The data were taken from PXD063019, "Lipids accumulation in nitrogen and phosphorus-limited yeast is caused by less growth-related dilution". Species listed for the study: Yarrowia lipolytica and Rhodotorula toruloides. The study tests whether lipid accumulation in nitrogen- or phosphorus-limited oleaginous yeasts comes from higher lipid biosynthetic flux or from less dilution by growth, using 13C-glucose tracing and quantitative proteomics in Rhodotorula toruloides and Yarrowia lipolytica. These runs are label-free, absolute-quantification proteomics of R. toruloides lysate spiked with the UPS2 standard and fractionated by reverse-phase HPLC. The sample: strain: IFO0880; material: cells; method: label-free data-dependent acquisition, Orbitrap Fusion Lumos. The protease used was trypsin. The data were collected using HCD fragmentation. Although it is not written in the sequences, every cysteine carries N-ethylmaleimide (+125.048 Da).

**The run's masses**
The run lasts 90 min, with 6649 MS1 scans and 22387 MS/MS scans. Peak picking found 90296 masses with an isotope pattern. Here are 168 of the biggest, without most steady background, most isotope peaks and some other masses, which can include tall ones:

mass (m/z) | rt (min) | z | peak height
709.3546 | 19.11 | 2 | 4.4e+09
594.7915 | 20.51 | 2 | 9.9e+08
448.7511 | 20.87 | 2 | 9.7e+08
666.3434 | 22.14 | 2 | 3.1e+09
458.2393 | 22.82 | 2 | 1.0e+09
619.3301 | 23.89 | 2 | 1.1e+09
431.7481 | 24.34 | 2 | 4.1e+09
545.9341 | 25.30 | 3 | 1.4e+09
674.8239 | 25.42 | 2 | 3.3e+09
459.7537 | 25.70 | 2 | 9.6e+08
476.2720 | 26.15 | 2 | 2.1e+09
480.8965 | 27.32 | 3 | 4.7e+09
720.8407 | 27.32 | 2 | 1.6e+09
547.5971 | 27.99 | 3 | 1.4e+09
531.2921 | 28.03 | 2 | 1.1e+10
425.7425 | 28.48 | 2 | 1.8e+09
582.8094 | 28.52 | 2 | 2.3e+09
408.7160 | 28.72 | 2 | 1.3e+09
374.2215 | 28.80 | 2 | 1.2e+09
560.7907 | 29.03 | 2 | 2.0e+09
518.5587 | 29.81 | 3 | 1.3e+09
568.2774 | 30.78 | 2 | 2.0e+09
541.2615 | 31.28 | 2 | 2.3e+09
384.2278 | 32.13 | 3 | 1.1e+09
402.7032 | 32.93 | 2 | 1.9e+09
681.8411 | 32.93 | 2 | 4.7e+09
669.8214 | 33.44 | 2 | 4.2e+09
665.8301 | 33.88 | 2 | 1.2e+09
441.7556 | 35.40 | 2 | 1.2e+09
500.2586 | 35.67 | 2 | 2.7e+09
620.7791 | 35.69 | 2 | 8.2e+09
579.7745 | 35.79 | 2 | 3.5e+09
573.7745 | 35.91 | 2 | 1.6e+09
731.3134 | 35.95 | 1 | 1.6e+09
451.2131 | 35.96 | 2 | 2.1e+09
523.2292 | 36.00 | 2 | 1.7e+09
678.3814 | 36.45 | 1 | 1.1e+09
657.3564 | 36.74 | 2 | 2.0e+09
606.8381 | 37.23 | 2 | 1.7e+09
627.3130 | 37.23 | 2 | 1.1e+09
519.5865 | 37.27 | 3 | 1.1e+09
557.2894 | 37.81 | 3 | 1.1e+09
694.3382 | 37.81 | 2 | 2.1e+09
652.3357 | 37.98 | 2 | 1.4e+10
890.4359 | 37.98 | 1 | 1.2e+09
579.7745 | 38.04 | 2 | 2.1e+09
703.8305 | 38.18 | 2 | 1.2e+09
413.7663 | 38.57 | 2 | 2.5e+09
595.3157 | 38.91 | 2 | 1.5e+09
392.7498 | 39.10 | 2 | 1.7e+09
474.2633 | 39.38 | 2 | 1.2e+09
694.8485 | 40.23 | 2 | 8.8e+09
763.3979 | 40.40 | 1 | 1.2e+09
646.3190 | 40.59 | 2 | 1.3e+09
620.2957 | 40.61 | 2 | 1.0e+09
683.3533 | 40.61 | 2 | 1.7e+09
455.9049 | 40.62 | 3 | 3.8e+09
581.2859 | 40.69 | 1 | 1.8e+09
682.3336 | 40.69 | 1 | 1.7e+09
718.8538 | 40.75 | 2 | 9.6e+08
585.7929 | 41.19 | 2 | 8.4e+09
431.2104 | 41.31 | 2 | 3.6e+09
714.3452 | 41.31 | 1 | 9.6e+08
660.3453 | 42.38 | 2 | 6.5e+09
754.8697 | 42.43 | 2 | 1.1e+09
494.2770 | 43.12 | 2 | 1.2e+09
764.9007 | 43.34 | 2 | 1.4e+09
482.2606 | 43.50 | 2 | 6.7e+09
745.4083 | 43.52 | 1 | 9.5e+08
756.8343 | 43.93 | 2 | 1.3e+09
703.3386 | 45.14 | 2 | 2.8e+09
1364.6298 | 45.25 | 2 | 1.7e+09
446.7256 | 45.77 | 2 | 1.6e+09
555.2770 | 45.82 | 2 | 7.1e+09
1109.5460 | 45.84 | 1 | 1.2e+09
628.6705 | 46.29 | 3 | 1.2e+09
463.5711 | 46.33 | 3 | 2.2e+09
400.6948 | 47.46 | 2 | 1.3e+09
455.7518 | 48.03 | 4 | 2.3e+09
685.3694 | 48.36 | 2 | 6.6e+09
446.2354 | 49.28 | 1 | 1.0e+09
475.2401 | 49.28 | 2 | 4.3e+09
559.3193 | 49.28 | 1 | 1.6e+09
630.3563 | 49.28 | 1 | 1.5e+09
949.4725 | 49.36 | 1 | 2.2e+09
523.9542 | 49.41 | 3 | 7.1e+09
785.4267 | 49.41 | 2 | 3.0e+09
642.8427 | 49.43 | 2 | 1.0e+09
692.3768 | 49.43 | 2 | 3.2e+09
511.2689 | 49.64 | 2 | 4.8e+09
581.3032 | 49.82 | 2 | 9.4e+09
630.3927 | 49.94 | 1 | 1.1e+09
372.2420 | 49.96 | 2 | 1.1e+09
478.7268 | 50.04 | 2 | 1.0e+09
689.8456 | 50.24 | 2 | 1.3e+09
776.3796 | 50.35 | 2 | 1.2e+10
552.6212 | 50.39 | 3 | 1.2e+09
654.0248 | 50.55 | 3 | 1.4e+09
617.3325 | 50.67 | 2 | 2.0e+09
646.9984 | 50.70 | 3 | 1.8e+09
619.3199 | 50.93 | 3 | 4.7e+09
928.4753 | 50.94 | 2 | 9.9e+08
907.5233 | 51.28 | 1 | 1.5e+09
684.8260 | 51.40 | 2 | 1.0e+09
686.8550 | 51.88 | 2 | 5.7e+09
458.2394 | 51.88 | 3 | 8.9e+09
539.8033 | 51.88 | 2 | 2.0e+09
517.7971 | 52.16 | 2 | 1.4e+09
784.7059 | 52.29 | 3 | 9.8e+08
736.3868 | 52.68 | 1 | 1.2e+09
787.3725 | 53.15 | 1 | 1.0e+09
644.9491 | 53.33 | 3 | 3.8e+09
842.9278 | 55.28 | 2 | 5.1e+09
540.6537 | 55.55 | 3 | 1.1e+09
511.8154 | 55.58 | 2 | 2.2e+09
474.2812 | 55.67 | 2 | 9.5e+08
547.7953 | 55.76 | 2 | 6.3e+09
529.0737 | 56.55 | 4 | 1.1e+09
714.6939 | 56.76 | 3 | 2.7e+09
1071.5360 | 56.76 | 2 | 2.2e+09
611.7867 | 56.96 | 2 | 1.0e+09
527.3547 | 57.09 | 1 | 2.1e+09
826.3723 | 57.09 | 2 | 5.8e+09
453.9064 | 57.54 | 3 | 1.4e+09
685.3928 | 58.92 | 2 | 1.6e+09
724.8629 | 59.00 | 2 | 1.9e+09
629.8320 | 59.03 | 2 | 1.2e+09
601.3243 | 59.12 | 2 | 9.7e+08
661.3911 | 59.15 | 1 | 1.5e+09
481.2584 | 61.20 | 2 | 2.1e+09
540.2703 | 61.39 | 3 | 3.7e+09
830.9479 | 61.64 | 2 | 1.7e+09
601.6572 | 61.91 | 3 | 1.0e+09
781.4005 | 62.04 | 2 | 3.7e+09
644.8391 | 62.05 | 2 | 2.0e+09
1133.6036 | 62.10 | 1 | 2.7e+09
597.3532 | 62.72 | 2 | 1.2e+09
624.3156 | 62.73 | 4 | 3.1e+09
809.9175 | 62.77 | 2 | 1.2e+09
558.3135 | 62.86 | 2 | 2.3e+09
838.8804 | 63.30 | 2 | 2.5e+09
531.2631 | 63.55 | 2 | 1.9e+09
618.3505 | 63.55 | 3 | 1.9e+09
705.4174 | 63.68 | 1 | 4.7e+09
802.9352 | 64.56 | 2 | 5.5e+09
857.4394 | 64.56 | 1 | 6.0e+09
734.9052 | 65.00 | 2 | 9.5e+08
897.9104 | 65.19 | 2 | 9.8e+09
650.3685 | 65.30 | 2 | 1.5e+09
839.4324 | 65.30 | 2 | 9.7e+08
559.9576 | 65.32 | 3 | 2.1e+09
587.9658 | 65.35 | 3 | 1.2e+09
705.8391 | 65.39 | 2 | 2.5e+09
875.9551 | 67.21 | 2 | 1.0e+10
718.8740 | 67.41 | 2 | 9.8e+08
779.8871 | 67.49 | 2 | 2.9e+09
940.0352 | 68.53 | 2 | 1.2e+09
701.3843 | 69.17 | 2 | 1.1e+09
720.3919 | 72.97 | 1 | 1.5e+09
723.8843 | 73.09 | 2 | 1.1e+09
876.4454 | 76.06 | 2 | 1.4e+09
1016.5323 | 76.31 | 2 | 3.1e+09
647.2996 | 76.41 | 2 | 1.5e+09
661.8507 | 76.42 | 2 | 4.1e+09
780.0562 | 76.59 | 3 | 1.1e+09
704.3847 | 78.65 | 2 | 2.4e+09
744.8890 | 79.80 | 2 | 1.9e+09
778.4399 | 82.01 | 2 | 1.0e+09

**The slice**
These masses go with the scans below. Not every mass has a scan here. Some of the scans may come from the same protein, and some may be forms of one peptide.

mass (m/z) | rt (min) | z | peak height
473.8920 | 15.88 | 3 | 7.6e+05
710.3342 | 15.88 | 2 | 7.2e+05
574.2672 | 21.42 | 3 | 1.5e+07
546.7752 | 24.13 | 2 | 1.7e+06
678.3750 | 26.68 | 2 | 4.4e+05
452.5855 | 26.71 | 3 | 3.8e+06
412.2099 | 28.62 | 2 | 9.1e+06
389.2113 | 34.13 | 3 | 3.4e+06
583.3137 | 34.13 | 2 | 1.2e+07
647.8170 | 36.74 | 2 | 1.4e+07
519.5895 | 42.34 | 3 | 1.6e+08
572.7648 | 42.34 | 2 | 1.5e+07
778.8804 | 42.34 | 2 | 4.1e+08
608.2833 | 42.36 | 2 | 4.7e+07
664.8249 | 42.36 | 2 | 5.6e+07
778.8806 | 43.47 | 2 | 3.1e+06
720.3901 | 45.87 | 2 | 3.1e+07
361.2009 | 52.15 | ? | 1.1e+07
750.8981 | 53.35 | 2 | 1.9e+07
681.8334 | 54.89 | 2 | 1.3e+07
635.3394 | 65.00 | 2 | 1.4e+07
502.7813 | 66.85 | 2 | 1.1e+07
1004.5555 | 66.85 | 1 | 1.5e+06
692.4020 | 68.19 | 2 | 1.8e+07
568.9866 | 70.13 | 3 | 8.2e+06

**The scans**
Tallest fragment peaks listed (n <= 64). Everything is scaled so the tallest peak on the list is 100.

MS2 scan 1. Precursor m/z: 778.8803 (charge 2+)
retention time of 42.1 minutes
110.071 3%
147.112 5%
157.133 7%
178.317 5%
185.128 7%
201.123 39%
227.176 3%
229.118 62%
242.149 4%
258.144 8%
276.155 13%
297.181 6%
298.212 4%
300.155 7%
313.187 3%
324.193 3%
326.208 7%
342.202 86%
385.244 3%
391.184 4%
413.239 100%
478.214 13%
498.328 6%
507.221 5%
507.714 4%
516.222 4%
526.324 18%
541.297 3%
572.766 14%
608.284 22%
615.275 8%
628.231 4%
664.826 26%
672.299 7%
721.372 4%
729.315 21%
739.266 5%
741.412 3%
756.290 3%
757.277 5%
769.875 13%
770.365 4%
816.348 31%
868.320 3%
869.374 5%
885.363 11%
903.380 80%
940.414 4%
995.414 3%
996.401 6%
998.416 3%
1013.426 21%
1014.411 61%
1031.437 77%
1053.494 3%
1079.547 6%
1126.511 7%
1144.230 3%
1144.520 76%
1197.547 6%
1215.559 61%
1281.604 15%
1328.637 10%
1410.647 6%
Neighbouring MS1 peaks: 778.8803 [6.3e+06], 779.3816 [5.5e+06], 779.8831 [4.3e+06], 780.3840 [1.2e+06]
Putative IDs:
1) DLLAIQSSGGHSDEK (0.99)
Fragment ions: 147.112 = y1 | 276.155 = y2 | 391.184 = y3 | 478.214 = y4 | 615.275 = y5 | 672.299 = y6 | 729.315 = y7 | 816.348 = y8 | 903.380 = y9 | 1031.437 = y10 | 516.222 = y10++ | 1144.520 = y11 | 572.766 = y11++ | 1215.559 = y12 | 608.284 = y12++ | 1328.637 = y13 | 664.826 = y13++ | 721.372 = y14++ | 229.118 = b2 | 342.202 = b3 | 413.239 = b4 | 526.324 = b5 | 741.412 = b7 | 1079.547 = b11 | 1281.604 = b13 | 1410.647 = b14 | 258.144 = y2-H2O | 885.363 = y9-H2O | 1013.426 = y10-H2O | 1014.411 = y10-NH3 | 507.221 = y10-H2O++ | 507.714 = y10-NH3++ | 1126.511 = y11-H2O | 1197.547 = y12-H2O | 324.193 = b3-H2O | 201.123 = a2 | 385.244 = a4 | 498.328 = a5 | 769.875 = precursor-H2O++ | 770.365 = precursor-NH3++ | 157.133 = internal-LA-CO | 185.128 = internal-LA | 227.176 = internal-LL | 242.149 = internal-IQ | 298.212 = internal-LLA | 313.187 = internal-AIQ | 110.071 = immonium H

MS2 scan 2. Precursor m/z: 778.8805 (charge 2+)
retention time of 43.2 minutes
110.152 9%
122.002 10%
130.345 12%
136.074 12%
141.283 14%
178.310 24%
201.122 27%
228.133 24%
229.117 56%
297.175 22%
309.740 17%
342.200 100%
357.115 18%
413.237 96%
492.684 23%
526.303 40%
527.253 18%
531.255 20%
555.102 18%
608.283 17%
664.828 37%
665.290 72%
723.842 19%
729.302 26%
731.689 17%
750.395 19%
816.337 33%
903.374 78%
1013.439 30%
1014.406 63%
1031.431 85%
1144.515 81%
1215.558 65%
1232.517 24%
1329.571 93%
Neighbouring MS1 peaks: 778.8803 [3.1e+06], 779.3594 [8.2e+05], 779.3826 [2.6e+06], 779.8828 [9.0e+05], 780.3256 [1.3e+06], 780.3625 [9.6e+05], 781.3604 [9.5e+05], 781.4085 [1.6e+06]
Same precursor as scan 1. The peaks in common include that scan's b3, b4, y8, y9, y10, y11, y12 and y12++.
Putative IDs:
1) DLLAIQSSGGHSDEK (0.98)
Fragment ions: 816.337 = y8 | 903.374 = y9 | 1031.431 = y10 | 1144.515 = y11 | 1215.558 = y12 | 608.283 = y12++ | 229.117 = b2 | 342.200 = b3 | 413.237 = b4 | 1014.406 = y10-NH3 | 201.122 = a2

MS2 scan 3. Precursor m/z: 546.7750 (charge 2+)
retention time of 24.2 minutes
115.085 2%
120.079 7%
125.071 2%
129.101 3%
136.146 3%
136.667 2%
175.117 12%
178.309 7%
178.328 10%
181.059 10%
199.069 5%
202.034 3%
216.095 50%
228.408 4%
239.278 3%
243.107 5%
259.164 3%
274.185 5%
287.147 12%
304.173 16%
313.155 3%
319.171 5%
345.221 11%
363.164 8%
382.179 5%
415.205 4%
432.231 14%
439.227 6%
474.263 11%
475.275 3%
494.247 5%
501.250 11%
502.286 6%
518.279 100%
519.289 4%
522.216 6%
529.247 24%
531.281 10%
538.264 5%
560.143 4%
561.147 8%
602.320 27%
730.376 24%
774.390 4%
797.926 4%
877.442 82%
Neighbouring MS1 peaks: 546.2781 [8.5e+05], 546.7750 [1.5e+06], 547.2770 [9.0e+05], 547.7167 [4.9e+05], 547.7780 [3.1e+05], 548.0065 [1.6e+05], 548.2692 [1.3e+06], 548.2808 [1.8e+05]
Putative IDs:
1) SQFQQEAVR (0.99)
Fragment ions: 175.117 = y1 | 274.185 = y2 | 345.221 = y3 | 474.263 = y4 | 602.320 = y5 | 730.376 = y6 | 877.442 = y7 | 439.227 = y7++ | 216.095 = b2 | 363.164 = b3 | 494.247 = y8-H2O++ | 199.069 = b2-NH3 | 120.079 = immonium F

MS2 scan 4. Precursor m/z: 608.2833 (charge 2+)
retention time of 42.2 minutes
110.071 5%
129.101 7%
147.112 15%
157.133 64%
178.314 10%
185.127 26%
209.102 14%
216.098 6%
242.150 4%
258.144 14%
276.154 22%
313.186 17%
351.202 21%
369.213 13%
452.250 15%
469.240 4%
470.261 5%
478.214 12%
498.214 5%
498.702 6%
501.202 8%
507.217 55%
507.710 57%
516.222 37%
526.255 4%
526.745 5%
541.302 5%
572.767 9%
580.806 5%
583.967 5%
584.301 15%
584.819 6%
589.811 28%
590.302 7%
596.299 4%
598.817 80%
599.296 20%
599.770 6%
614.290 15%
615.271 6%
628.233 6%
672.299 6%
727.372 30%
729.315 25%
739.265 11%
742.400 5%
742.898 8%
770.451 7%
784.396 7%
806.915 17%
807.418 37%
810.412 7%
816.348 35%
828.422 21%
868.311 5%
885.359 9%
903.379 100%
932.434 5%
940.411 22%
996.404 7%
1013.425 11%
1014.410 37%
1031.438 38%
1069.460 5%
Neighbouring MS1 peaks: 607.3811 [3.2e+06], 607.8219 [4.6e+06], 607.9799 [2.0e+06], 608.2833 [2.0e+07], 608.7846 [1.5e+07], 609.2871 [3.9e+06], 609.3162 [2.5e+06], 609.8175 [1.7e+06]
Against scan 1, the neutral mass is about 341.19 Da lighter. The two peak together, so the shorter may have broken off the longer in the ion source. Shared peaks include that scan's y5, y6, y7, y8, y9, y10, y10++ and y11++. Moved by the same mass: that scan's b5 to 185.127 (b2 here), b13 to 940.411 (b10 here), b14 to 1069.460 (b11 here).
Putative IDs:
1) AIQSSGGHSDEK (0.99)
Fragment ions: 147.112 = y1 | 276.154 = y2 | 478.214 = y4 | 615.271 = y5 | 672.299 = y6 | 729.315 = y7 | 816.348 = y8 | 903.379 = y9 | 1031.438 = y10 | 516.222 = y10++ | 572.767 = y11++ | 185.127 = b2 | 313.186 = b3 | 940.411 = b10 | 1069.460 = b11 | 129.101 = y1-H2O | 258.144 = y2-H2O | 885.359 = y9-H2O | 1013.425 = y10-H2O | 1014.410 = y10-NH3 | 507.217 = y10-H2O++ | 507.710 = y10-NH3++ | 469.240 = b5-H2O | 526.255 = b6-H2O | 157.133 = a2 | 599.770 = precursor-NH3++ | 216.098 = internal-QS | 242.150 = internal-IQ | 110.071 = immonium H

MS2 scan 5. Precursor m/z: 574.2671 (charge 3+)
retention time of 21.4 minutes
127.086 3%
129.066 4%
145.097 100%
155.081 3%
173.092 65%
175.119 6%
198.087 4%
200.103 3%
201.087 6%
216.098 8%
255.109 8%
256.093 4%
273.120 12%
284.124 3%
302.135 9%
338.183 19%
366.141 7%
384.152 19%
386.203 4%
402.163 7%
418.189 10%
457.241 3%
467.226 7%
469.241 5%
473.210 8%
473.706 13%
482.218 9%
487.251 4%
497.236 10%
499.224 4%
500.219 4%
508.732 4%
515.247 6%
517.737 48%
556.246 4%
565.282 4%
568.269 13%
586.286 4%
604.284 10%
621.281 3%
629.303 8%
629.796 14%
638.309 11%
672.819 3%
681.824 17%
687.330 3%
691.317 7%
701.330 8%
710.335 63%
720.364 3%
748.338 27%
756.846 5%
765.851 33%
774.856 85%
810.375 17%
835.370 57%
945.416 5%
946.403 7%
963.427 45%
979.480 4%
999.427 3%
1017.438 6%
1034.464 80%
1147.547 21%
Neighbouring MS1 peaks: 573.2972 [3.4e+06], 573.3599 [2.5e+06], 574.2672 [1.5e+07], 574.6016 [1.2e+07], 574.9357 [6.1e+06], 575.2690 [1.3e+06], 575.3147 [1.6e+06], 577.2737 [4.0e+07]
Putative IDs:
1) TAEGSQIAQSGSHEYR (0.99)
Fragment ions: 175.119 = y1 | 338.183 = y2 | 467.226 = y3 | 604.284 = y4 | 691.317 = y5 | 748.338 = y6 | 835.370 = y7 | 418.189 = y7++ | 963.427 = y8 | 482.218 = y8++ | 1034.464 = y9 | 517.737 = y9++ | 1147.547 = y10 | 638.309 = y11++ | 681.824 = y12++ | 710.335 = y13++ | 774.856 = y14++ | 810.375 = y15++ | 173.092 = b2 | 302.135 = b3 | 687.330 = b7 | 945.416 = y8-H2O | 946.403 = y8-NH3 | 473.210 = y8-H2O++ | 473.706 = y8-NH3++ | 1017.438 = y9-NH3 | 508.732 = y9-H2O++ | 629.303 = y11-H2O++ | 629.796 = y11-NH3++ | 672.819 = y12-H2O++ | 701.330 = y13-H2O++ | 765.851 = y14-H2O++ | 155.081 = b2-H2O | 284.124 = b3-H2O | 145.097 = a2 | 568.269 = precursor-H2O+++ | 198.087 = internal-SQ-H2O | 200.103 = internal-AQ | 201.087 = internal-AE | 216.098 = internal-SQ | 255.109 = internal-GSQ-H2O | 273.120 = internal-GSQ | 386.203 = internal-GSQI | 402.163 = internal-EGSQ

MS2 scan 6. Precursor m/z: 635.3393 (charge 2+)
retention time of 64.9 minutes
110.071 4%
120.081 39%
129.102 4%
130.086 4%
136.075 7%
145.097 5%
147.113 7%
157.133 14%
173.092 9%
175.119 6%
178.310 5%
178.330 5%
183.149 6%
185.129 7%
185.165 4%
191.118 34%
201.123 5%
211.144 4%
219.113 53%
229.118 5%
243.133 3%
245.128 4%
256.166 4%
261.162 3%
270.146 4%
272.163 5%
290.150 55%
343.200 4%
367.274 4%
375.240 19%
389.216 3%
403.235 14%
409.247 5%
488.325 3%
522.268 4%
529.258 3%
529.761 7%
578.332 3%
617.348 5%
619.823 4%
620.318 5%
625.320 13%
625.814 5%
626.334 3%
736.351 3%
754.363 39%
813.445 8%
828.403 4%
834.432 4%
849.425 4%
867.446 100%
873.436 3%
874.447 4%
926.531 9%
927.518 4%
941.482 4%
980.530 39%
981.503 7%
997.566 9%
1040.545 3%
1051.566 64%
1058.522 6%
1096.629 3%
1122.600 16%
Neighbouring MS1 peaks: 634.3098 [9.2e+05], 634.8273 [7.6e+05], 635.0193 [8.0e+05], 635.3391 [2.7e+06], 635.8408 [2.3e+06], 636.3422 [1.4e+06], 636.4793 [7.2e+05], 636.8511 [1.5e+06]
Putative IDs:
1) FAAILETDYVK (0.99)
Fragment ions: 147.113 = y1 | 409.247 = y3 | 625.320 = y5 | 754.363 = y6 | 867.446 = y7 | 980.530 = y8 | 1051.566 = y9 | 1122.600 = y10 | 219.113 = b2 | 290.150 = b3 | 403.235 = b4 | 129.102 = y1-H2O | 130.086 = y1-NH3 | 736.351 = y6-H2O | 191.118 = a2 | 375.240 = a4 | 626.334 = precursor-H2O++ | 157.133 = internal-AI-CO | 185.129 = internal-AI | 243.133 = internal-LE | 256.166 = internal-AAI | 120.081 = immonium F | 136.075 = immonium Y

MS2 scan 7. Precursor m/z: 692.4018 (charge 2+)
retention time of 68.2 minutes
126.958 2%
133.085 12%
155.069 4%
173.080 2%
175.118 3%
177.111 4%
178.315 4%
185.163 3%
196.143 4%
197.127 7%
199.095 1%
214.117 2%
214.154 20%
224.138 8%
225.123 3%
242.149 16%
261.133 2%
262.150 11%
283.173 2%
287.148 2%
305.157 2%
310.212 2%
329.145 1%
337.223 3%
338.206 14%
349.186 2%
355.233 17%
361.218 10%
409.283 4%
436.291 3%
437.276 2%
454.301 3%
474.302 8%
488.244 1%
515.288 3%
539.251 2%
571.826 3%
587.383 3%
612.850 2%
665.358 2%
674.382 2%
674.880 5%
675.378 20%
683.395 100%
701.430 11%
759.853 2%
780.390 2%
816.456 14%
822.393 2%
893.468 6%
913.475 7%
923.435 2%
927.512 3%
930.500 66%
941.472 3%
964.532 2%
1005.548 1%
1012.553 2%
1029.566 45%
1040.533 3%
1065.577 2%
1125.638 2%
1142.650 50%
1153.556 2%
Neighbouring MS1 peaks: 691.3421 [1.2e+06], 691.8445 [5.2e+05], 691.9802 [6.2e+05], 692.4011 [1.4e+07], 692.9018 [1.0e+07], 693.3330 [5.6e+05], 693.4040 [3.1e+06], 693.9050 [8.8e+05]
Putative IDs: none found

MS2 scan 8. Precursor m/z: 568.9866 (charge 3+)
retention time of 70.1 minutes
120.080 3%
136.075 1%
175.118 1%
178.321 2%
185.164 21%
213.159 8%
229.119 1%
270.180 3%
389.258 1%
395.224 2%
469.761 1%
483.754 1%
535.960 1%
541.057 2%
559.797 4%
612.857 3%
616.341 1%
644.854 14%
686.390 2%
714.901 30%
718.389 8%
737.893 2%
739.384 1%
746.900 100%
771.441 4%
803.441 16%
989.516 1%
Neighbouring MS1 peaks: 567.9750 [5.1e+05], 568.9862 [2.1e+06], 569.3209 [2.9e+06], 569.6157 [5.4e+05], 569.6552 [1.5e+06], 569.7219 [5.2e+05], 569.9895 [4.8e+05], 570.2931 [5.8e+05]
Putative IDs:
1) VLGFGLSLERPTM[+15.9949]IR (0.99)
Fragment ions: 175.118 = y1 | 395.224 = y6++ | 559.797 = y9++ | 616.341 = y10++ | 644.854 = y11++ | 718.389 = y12++ | 746.900 = y13++ | 803.441 = y14++ | 535.960 = y14+++ | 213.159 = b2 | 270.180 = b3 | 612.857 = y11-CH4SO++ | 686.390 = y12-CH4SO++ | 714.901 = y13-CH4SO++ | 737.893 = y13-H2O++ | 771.441 = y14-CH4SO++ | 185.164 = a2 | 120.080 = immonium F

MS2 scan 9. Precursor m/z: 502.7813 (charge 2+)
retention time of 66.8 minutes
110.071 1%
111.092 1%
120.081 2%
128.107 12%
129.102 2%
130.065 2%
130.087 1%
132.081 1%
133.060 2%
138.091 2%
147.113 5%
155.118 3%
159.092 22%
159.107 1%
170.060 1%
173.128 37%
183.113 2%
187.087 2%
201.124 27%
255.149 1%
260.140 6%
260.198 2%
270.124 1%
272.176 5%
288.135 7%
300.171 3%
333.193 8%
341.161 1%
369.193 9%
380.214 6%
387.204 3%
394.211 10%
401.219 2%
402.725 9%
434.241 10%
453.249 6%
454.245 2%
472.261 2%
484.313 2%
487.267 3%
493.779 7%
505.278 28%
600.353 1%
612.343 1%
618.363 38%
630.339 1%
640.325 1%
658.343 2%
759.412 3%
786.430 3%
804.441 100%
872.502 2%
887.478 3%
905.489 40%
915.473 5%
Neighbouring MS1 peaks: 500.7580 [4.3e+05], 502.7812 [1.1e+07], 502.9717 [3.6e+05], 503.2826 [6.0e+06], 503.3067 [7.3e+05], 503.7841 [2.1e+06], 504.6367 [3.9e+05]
Putative IDs:
1) VTWLATWK (0.99)
Fragment ions: 147.113 = y1 | 333.193 = y2 | 434.241 = y3 | 505.278 = y4 | 618.363 = y5 | 804.441 = y6 | 402.725 = y6++ | 905.489 = y7 | 453.249 = y7++ | 201.124 = b2 | 387.204 = b3 | 129.102 = y1-H2O | 130.087 = y1-NH3 | 487.267 = y4-H2O | 600.353 = y5-H2O | 786.430 = y6-H2O | 394.211 = y6-NH3++ | 887.478 = y7-H2O | 183.113 = b2-H2O | 369.193 = b3-H2O | 173.128 = a2 | 493.779 = precursor-H2O++ | 260.140 = internal-TW-CO | 270.124 = internal-TW-H2O | 272.176 = internal-WL-CO | 288.135 = internal-TW | 300.171 = internal-WL | 401.219 = internal-TWL | 159.092 = immonium W

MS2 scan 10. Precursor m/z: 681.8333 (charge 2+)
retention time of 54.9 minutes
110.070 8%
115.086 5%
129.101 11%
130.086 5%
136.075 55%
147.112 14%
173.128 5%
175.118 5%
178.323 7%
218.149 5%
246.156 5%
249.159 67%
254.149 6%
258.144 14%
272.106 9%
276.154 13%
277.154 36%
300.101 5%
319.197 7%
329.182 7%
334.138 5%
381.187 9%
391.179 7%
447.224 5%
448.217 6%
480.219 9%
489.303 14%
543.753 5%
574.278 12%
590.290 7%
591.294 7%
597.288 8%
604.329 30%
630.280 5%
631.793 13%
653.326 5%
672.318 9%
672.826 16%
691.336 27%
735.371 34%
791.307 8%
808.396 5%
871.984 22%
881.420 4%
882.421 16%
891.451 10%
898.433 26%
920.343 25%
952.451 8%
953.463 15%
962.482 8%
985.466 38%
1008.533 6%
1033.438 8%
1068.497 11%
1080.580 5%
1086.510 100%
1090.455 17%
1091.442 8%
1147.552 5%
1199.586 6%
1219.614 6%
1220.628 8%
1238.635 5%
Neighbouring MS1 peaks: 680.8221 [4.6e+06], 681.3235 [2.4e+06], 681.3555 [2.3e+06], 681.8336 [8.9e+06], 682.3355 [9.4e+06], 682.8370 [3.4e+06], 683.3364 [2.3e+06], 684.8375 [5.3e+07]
Putative IDs:
1) YLTSYMDGLTAK (0.99)
Fragment ions: 147.112 = y1 | 218.149 = y2 | 319.197 = y3 | 489.303 = y5 | 604.329 = y6 | 735.371 = y7 | 898.433 = y8 | 985.466 = y9 | 1086.510 = y10 | 543.753 = y10++ | 1199.586 = y11 | 277.154 = b2 | 129.101 = y1-H2O | 130.086 = y1-NH3 | 1068.497 = y10-H2O | 591.294 = y11-H2O++ | 447.224 = b4-H2O | 249.159 = a2 | 672.826 = precursor-H2O++ | 136.075 = immonium Y
Probable second peptide in the scan: ACGVSRPVIAASITTNEAR, 3+, precursor 681.02. Ions: 175.118 = y1 | 246.156 = y2 | 300.101 = b2 | 590.290 = y5 | 691.336 = y6 | 891.451 = y8 | 962.482 = y9 | 1008.533 = b9

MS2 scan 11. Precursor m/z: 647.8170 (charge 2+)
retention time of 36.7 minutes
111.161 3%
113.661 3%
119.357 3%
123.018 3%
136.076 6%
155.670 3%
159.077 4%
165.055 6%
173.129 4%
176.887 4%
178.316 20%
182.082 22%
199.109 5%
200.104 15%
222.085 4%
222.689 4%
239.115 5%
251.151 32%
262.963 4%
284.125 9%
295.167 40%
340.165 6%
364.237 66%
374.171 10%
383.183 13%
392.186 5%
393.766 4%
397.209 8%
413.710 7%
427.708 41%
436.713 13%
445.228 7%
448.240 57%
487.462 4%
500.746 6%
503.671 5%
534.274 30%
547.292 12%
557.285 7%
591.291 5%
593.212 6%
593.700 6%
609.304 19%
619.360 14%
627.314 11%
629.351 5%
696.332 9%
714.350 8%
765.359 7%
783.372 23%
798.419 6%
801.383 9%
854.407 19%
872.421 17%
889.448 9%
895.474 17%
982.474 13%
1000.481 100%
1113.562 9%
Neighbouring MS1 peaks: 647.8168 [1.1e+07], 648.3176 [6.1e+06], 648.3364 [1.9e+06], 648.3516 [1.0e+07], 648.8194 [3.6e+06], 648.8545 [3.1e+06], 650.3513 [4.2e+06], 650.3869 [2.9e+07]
Putative IDs:
1) THTTSVSSAQLY (0.99)
Fragment ions: 182.082 = y1 | 295.167 = y2 | 239.115 = b2 | 340.165 = b3 | 627.314 = b6 | 714.350 = b7 | 801.383 = b8 | 872.421 = b9 | 436.713 = b9++ | 1000.481 = b10 | 500.746 = b10++ | 1113.562 = b11 | 557.285 = b11++ | 609.304 = b6-H2O | 696.332 = b7-H2O | 783.372 = b8-H2O | 392.186 = b8-H2O++ | 854.407 = b9-H2O | 427.708 = b9-H2O++ | 982.474 = b10-H2O | 159.077 = internal-SA | 200.104 = internal-AQ | 374.171 = internal-SSAQ | 136.076 = immonium Y

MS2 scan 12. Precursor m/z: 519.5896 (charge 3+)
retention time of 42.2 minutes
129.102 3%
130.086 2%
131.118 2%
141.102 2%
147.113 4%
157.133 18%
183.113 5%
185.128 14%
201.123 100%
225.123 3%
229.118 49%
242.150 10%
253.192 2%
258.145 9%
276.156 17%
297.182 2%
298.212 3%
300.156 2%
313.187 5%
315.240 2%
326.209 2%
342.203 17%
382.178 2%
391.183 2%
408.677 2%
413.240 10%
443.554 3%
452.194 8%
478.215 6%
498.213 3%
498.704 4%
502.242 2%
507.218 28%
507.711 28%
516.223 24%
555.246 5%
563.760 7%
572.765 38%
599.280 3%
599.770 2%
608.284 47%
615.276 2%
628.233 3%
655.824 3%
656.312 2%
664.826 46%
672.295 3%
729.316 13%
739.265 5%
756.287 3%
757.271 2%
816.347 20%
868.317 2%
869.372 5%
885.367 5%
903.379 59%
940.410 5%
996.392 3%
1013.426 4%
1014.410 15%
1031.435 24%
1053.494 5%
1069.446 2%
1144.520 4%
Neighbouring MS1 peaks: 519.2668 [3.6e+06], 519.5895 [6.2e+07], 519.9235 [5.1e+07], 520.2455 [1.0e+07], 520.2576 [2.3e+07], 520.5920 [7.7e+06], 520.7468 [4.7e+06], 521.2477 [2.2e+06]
The same neutral mass as scan 2, at another charge. The peaks in common include that scan's b2, b3, b4, y8, y9, y10, y11 and y12++.
Putative IDs:
1) DLLAIQSSGGHSDEK (0.99)
Fragment ions: 147.113 = y1 | 276.156 = y2 | 391.183 = y3 | 478.215 = y4 | 615.276 = y5 | 672.295 = y6 | 729.316 = y7 | 816.347 = y8 | 408.677 = y8++ | 903.379 = y9 | 452.194 = y9++ | 1031.435 = y10 | 516.223 = y10++ | 1144.520 = y11 | 572.765 = y11++ | 608.284 = y12++ | 664.826 = y13++ | 443.554 = y13+++ | 229.118 = b2 | 342.203 = b3 | 413.240 = b4 | 129.102 = y1-H2O | 130.086 = y1-NH3 | 258.145 = y2-H2O | 885.367 = y9-H2O | 1013.426 = y10-H2O | 1014.410 = y10-NH3 | 507.218 = y10-H2O++ | 507.711 = y10-NH3++ | 563.760 = y11-H2O++ | 599.280 = y12-H2O++ | 599.770 = y12-NH3++ | 655.824 = y13-H2O++ | 656.312 = y13-NH3++ | 201.123 = a2 | 157.133 = internal-LA-CO | 185.128 = internal-LA | 242.150 = internal-IQ | 298.212 = internal-LLA | 313.187 = internal-AIQ

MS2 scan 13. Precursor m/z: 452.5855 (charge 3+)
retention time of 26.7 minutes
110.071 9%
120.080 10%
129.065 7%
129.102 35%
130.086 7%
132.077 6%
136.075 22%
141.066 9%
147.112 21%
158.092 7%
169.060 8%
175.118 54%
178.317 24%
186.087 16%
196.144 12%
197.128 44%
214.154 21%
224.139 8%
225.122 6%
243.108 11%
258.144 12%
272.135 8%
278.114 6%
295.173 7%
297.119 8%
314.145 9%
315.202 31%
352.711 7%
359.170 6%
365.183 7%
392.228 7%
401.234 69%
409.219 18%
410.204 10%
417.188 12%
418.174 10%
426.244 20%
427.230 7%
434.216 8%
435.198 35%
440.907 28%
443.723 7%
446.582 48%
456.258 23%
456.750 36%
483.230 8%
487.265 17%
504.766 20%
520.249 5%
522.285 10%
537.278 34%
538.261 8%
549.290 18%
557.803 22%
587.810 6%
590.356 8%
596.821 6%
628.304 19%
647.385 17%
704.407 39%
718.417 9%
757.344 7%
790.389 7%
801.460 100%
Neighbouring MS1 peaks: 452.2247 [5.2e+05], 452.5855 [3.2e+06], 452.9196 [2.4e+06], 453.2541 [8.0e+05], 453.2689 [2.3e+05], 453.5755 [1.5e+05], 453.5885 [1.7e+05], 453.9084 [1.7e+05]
Putative IDs:
1) QLANQPGGFKPAK (0.99)
Fragment ions: 147.112 = y1 | 315.202 = y3 | 647.385 = y6 | 704.407 = y7 | 352.711 = y7++ | 801.460 = y8 | 401.234 = y8++ | 522.285 = y10++ | 557.803 = y11++ | 427.230 = b4 | 129.102 = y1-H2O | 130.086 = y1-NH3 | 456.750 = y9-NH3++ | 549.290 = y11-NH3++ | 224.139 = b2-H2O | 225.122 = b2-NH3 | 295.173 = b3-H2O | 409.219 = b4-H2O | 410.204 = b4-NH3 | 537.278 = b5-H2O | 538.261 = b5-NH3 | 214.154 = a2 | 446.582 = precursor-H2O+++ | 158.092 = internal-AN-CO | 186.087 = internal-AN | 243.108 = internal-NQ | 314.145 = internal-ANQ | 359.170 = internal-PGGF | 487.265 = internal-PGGFK | 120.080 = immonium F

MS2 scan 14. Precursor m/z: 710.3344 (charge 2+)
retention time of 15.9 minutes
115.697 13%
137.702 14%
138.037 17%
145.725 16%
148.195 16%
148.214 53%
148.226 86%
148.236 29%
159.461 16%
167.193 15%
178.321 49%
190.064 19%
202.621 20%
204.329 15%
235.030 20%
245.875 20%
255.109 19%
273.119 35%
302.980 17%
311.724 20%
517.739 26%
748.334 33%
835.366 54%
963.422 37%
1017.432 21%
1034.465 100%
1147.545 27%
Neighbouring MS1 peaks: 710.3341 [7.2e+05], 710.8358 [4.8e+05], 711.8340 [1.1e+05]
Relative to scan 5, the neutral mass is about 301.13 Da lighter. Recurring here: that scan's y6, y7, y8, y9, y9++ and y10.
Putative IDs:
1) GSQIAQSGSHEYR (0.90)
Fragment ions: 748.334 = y6 | 835.366 = y7 | 963.422 = y8 | 1034.465 = y9 | 517.739 = y9++ | 1147.545 = y10 | 273.119 = b3 | 1017.432 = y9-NH3 | 255.109 = b3-H2O

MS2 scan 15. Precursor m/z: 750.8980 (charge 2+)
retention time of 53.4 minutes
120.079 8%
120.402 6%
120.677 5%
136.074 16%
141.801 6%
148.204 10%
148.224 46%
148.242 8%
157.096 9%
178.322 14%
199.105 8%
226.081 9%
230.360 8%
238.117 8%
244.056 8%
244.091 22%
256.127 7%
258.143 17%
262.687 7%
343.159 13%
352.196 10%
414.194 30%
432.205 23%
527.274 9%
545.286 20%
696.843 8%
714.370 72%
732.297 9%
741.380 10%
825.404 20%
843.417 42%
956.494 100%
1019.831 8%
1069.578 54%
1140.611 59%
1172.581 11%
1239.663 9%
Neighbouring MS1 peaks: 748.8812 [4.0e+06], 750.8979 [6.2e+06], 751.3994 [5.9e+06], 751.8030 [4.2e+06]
Putative IDs: none found

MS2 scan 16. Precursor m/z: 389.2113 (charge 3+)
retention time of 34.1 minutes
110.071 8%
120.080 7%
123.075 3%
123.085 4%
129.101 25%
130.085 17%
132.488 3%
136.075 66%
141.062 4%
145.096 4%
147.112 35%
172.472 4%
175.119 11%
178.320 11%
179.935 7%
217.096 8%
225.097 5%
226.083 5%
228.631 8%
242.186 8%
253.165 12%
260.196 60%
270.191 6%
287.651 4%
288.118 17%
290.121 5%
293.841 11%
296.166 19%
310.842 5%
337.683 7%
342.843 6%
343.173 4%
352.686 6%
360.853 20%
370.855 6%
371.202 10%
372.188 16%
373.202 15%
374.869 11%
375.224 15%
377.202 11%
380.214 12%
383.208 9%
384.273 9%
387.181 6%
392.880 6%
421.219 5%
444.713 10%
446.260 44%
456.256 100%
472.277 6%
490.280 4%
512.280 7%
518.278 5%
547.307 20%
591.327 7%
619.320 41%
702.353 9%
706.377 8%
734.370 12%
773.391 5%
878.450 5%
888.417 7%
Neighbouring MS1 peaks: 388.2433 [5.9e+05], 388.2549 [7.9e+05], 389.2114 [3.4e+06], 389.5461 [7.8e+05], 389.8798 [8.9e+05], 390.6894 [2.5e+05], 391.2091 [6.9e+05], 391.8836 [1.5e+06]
Putative IDs:
1) IRADYTADLK (0.99)
Fragment ions: 147.112 = y1 | 260.196 = y2 | 375.224 = y3 | 446.260 = y4 | 547.307 = y5 | 270.191 = b2 | 456.256 = b4 | 228.631 = b4++ | 619.320 = b5 | 129.101 = y1-H2O | 130.085 = y1-NH3 | 242.186 = y2-H2O | 253.165 = b2-NH3 | 702.353 = b6-H2O | 773.391 = b7-H2O | 888.417 = b8-H2O | 444.713 = b8-H2O++ | 591.327 = a5 | 383.208 = precursor-H2O+++ | 288.118 = internal-TAD | 343.173 = internal-RAD | 136.075 = immonium Y

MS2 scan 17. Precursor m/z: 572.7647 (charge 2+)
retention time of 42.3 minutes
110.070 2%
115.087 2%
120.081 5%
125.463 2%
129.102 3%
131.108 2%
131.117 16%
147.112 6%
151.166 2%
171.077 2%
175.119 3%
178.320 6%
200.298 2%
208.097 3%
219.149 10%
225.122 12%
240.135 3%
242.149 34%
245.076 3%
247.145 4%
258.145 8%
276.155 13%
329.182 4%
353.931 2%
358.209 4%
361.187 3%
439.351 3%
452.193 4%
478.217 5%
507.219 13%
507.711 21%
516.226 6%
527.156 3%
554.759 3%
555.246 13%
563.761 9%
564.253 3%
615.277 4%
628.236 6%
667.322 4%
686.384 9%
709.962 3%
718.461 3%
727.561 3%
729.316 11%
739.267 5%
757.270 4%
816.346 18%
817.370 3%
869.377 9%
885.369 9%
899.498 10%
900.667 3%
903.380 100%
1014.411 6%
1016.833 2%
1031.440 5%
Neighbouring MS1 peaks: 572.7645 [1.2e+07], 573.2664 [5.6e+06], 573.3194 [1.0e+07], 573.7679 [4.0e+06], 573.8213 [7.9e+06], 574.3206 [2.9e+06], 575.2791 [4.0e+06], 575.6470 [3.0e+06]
Against scan 4, the neutral mass is about 71.04 Da lighter. The two peak together, so the shorter may have broken off the longer in the ion source. Shared peaks include that scan's y2, y4, y5, y7, y8, y9, y10 and y10++. Moved by the same mass: scan 4's b3 to 242.149 (b2 here), b10 to 869.377 (b9 here).
Putative IDs:
1) IQSSGGHSDEK (0.99)
Fragment ions: 147.112 = y1 | 276.155 = y2 | 478.217 = y4 | 615.277 = y5 | 729.316 = y7 | 816.346 = y8 | 903.380 = y9 | 452.193 = y9++ | 1031.440 = y10 | 516.226 = y10++ | 242.149 = b2 | 329.182 = b3 | 667.322 = b7 | 869.377 = b9 | 129.102 = y1-H2O | 258.145 = y2-H2O | 885.369 = y9-H2O | 1014.411 = y10-NH3 | 507.219 = y10-H2O++ | 507.711 = y10-NH3++ | 225.122 = b2-NH3 | 563.761 = precursor-H2O++ | 564.253 = precursor-NH3++ | 245.076 = internal-DE | 110.070 = immonium H

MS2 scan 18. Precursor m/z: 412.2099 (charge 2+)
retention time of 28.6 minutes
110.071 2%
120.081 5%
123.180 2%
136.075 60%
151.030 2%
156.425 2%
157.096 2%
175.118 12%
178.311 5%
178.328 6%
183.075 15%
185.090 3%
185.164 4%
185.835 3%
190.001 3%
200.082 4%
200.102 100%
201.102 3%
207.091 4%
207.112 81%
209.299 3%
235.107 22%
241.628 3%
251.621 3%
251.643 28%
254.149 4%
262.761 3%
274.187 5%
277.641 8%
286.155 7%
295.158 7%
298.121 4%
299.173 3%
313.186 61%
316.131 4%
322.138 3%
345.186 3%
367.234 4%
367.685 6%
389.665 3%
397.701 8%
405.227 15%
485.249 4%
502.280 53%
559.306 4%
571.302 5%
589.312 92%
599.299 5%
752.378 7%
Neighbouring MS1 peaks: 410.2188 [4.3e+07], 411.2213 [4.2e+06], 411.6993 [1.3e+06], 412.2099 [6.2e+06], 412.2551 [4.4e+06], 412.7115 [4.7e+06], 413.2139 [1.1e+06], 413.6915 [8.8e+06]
Putative IDs:
1) AYSPMVR (0.99)
Fragment ions: 175.118 = y1 | 274.187 = y2 | 405.227 = y3 | 502.280 = y4 | 251.643 = y4++ | 589.312 = y5 | 295.158 = y5++ | 752.378 = y6 | 235.107 = b2 | 322.138 = b3 | 485.249 = y4-NH3 | 571.302 = y5-H2O | 286.155 = y5-H2O++ | 367.685 = y6-H2O++ | 207.112 = a2 | 157.096 = internal-SP-CO | 185.090 = internal-SP | 298.121 = internal-SPM-H2O | 316.131 = internal-SPM | 136.075 = immonium Y

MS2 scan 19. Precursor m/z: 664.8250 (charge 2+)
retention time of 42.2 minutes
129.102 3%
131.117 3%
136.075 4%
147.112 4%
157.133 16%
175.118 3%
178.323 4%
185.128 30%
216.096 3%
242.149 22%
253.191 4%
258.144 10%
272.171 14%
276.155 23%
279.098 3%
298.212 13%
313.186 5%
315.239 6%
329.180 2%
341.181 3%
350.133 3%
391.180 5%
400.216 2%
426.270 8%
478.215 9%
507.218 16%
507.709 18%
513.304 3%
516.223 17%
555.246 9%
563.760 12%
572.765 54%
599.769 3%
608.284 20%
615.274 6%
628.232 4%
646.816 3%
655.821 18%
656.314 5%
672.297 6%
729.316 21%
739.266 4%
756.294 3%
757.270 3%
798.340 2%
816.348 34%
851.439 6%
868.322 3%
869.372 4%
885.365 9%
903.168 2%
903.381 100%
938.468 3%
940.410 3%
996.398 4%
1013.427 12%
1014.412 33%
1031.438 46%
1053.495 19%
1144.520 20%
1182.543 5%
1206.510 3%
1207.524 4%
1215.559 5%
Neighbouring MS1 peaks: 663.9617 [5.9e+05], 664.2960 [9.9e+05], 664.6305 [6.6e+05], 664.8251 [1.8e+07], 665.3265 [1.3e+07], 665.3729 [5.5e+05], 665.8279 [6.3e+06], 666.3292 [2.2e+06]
Against scan 4, this peptide measures about 113.08 Da heavier. The two peak together, so the shorter may have broken off the longer in the ion source. The peaks in common include scan 4's y5, y6, y7, y8, y9, y10, y10++ and y11++. Shifted by that mass: scan 4's b2 to 298.212 (b3 here), b3 to 426.270 (b4 here), b10 to 1053.495 (b11 here), b11 to 1182.543 (b12 here).
Putative IDs:
1) LAIQSSGGHSDEK (0.99)
Fragment ions: 147.112 = y1 | 276.155 = y2 | 391.180 = y3 | 478.215 = y4 | 615.274 = y5 | 672.297 = y6 | 729.316 = y7 | 816.348 = y8 | 903.381 = y9 | 1031.438 = y10 | 516.223 = y10++ | 1144.520 = y11 | 572.765 = y11++ | 1215.559 = y12 | 608.284 = y12++ | 185.128 = b2 | 298.212 = b3 | 426.270 = b4 | 513.304 = b5 | 851.439 = b9 | 938.468 = b10 | 1053.495 = b11 | 1182.543 = b12 | 129.102 = y1-H2O | 258.144 = y2-H2O | 798.340 = y8-H2O | 885.365 = y9-H2O | 1013.427 = y10-H2O | 1014.412 = y10-NH3 | 507.218 = y10-H2O++ | 507.709 = y10-NH3++ | 563.760 = y11-H2O++ | 599.769 = y12-NH3++ | 157.133 = a2 | 655.821 = precursor-H2O++ | 656.314 = precursor-NH3++ | 216.096 = internal-QS | 242.149 = internal-IQ | 313.186 = internal-AIQ | 329.180 = internal-IQS | 400.216 = internal-AIQS

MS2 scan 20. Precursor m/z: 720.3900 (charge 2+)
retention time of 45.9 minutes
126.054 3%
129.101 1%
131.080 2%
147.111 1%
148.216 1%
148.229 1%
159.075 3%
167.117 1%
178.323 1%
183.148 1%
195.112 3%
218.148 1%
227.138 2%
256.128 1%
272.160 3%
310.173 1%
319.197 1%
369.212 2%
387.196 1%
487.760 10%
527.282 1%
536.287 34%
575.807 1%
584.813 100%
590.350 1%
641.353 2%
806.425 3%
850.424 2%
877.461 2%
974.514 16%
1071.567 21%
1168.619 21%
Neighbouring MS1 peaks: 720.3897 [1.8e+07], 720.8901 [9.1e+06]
Putative IDs:
1) SALPPPASETGLTAK (0.99)
Fragment ions: 147.111 = y1 | 218.148 = y2 | 319.197 = y3 | 590.350 = y6 | 806.425 = y8 | 877.461 = y9 | 974.514 = y10 | 487.760 = y10++ | 1071.567 = y11 | 536.287 = y11++ | 1168.619 = y12 | 584.813 = y12++ | 641.353 = y13++ | 159.075 = b2 | 272.160 = b3 | 369.212 = b4 | 850.424 = b9 | 129.101 = y1-H2O | 527.282 = y11-H2O++ | 575.807 = y12-H2O++ | 131.080 = a2 | 167.117 = internal-PP-CO | 195.112 = internal-PP | 256.128 = internal-PAS

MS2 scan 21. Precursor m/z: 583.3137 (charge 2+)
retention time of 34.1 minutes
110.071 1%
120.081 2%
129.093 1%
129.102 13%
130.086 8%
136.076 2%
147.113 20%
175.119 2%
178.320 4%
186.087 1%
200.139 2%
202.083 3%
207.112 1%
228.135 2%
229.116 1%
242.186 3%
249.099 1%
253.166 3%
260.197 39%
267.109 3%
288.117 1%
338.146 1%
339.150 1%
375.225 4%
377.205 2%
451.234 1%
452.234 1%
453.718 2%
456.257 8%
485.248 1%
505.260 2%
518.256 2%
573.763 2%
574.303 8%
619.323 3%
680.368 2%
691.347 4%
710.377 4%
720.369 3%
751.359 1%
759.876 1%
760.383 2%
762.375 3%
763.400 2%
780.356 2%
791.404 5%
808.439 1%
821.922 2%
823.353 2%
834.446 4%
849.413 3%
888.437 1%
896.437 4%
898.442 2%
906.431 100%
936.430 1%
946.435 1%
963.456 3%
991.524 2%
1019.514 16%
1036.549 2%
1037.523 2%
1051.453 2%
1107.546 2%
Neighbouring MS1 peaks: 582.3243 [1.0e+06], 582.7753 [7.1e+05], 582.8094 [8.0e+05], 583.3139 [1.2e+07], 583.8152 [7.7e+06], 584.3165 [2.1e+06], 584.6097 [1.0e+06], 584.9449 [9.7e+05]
The same neutral mass as scan 16, at another charge and at about the same time. Recurring here: scan 16's b4, b5, y1, y2 and y3.
Putative IDs:
1) IRADYTADLK (0.99)
Fragment ions: 147.113 = y1 | 260.197 = y2 | 375.225 = y3 | 710.377 = y6 | 896.437 = y8 | 456.257 = b4 | 619.323 = b5 | 720.369 = b6 | 791.404 = b7 | 906.431 = b8 | 453.718 = b8++ | 1019.514 = b9 | 129.102 = y1-H2O | 130.086 = y1-NH3 | 242.186 = y2-H2O | 518.256 = y9-NH3++ | 253.166 = b2-NH3 | 991.524 = a9 | 574.303 = precursor-H2O++ | 229.116 = internal-DL | 288.117 = internal-TAD | 136.076 = immonium Y

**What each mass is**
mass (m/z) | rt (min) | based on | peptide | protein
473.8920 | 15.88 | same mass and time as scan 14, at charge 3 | GSQIAQSGSHEYR | phenylalanine--tRNA ligase (A0A0K3CE56)
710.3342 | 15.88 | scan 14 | GSQIAQSGSHEYR | phenylalanine--tRNA ligase (A0A0K3CE56)
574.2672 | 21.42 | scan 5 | TAEGSQIAQSGSHEYR | phenylalanine--tRNA ligase (A0A0K3CE56)
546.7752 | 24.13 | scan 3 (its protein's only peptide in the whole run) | SQFQQEAVR | DNA-directed RNA polymerase II (A0A0K3CST6) (rests on one peptide)
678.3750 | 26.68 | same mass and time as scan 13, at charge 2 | QLANQPGGFKPAK | phenylalanine--tRNA ligase (A0A0K3CE56)
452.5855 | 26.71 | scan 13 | QLANQPGGFKPAK | phenylalanine--tRNA ligase (A0A0K3CE56)
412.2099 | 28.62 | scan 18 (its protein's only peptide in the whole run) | AYSPMVR | DNA replication complex GINS protein PSF3 (A0A061ALE4) (rests on one peptide)
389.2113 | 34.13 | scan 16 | IRADYTADLK | DNA topoisomerase I (A0A061B2D8)
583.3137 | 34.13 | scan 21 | IRADYTADLK | DNA topoisomerase I (A0A061B2D8)
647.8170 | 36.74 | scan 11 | THTTSVSSAQLY | phenylalanine--tRNA ligase (A0A0K3CE56)
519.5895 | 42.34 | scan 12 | DLLAIQSSGGHSDEK | phenylalanine--tRNA ligase (A0A0K3CE56)
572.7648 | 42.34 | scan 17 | IQSSGGHSDEK | phenylalanine--tRNA ligase (A0A0K3CE56)
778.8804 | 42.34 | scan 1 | DLLAIQSSGGHSDEK | phenylalanine--tRNA ligase (A0A0K3CE56)
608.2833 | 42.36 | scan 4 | AIQSSGGHSDEK | phenylalanine--tRNA ligase (A0A0K3CE56)
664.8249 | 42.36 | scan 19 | LAIQSSGGHSDEK | phenylalanine--tRNA ligase (A0A0K3CE56)
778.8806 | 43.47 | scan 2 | DLLAIQSSGGHSDEK | phenylalanine--tRNA ligase (A0A0K3CE56)
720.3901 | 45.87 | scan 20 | SALPPPASETGLTAK | phenylalanine--tRNA ligase (A0A0K3CE56)
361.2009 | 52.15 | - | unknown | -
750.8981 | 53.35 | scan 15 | unknown | -
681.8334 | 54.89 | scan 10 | YLTSYMDGLTAK | DNA topoisomerase I (A0A061B2D8)
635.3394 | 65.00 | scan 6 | FAAILETDYVK | DNA topoisomerase I (A0A061B2D8)
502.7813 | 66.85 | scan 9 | VTWLATWK | DNA topoisomerase I (A0A061B2D8)
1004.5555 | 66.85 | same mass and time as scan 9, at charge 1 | VTWLATWK | DNA topoisomerase I (A0A061B2D8)
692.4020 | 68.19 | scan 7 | unknown | -
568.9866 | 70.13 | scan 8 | VLGFGLSLERPTM[+15.9949]IR | phenylalanine--tRNA ligase (A0A0K3CE56)

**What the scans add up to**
- Scans 1, 2, 4, 5, 8, 11, 12, 13, 14, 17, 19 and 20: 10 peptides of phenylalanine--tRNA ligase (FGENESH: predicted gene_2.491, A0A0K3CE56). These scans cover residues 91-106, 109-123, 168-182, 354-378 and 483-497 of its 524 residues.
- Scans 6, 9, 10, 16 and 21: 4 peptides of DNA topoisomerase I (RHTO0S_06e06898g, A0A061B2D8). These scans cover residues 331-341, 484-491, 531-540 and 645-656 of its 907 residues.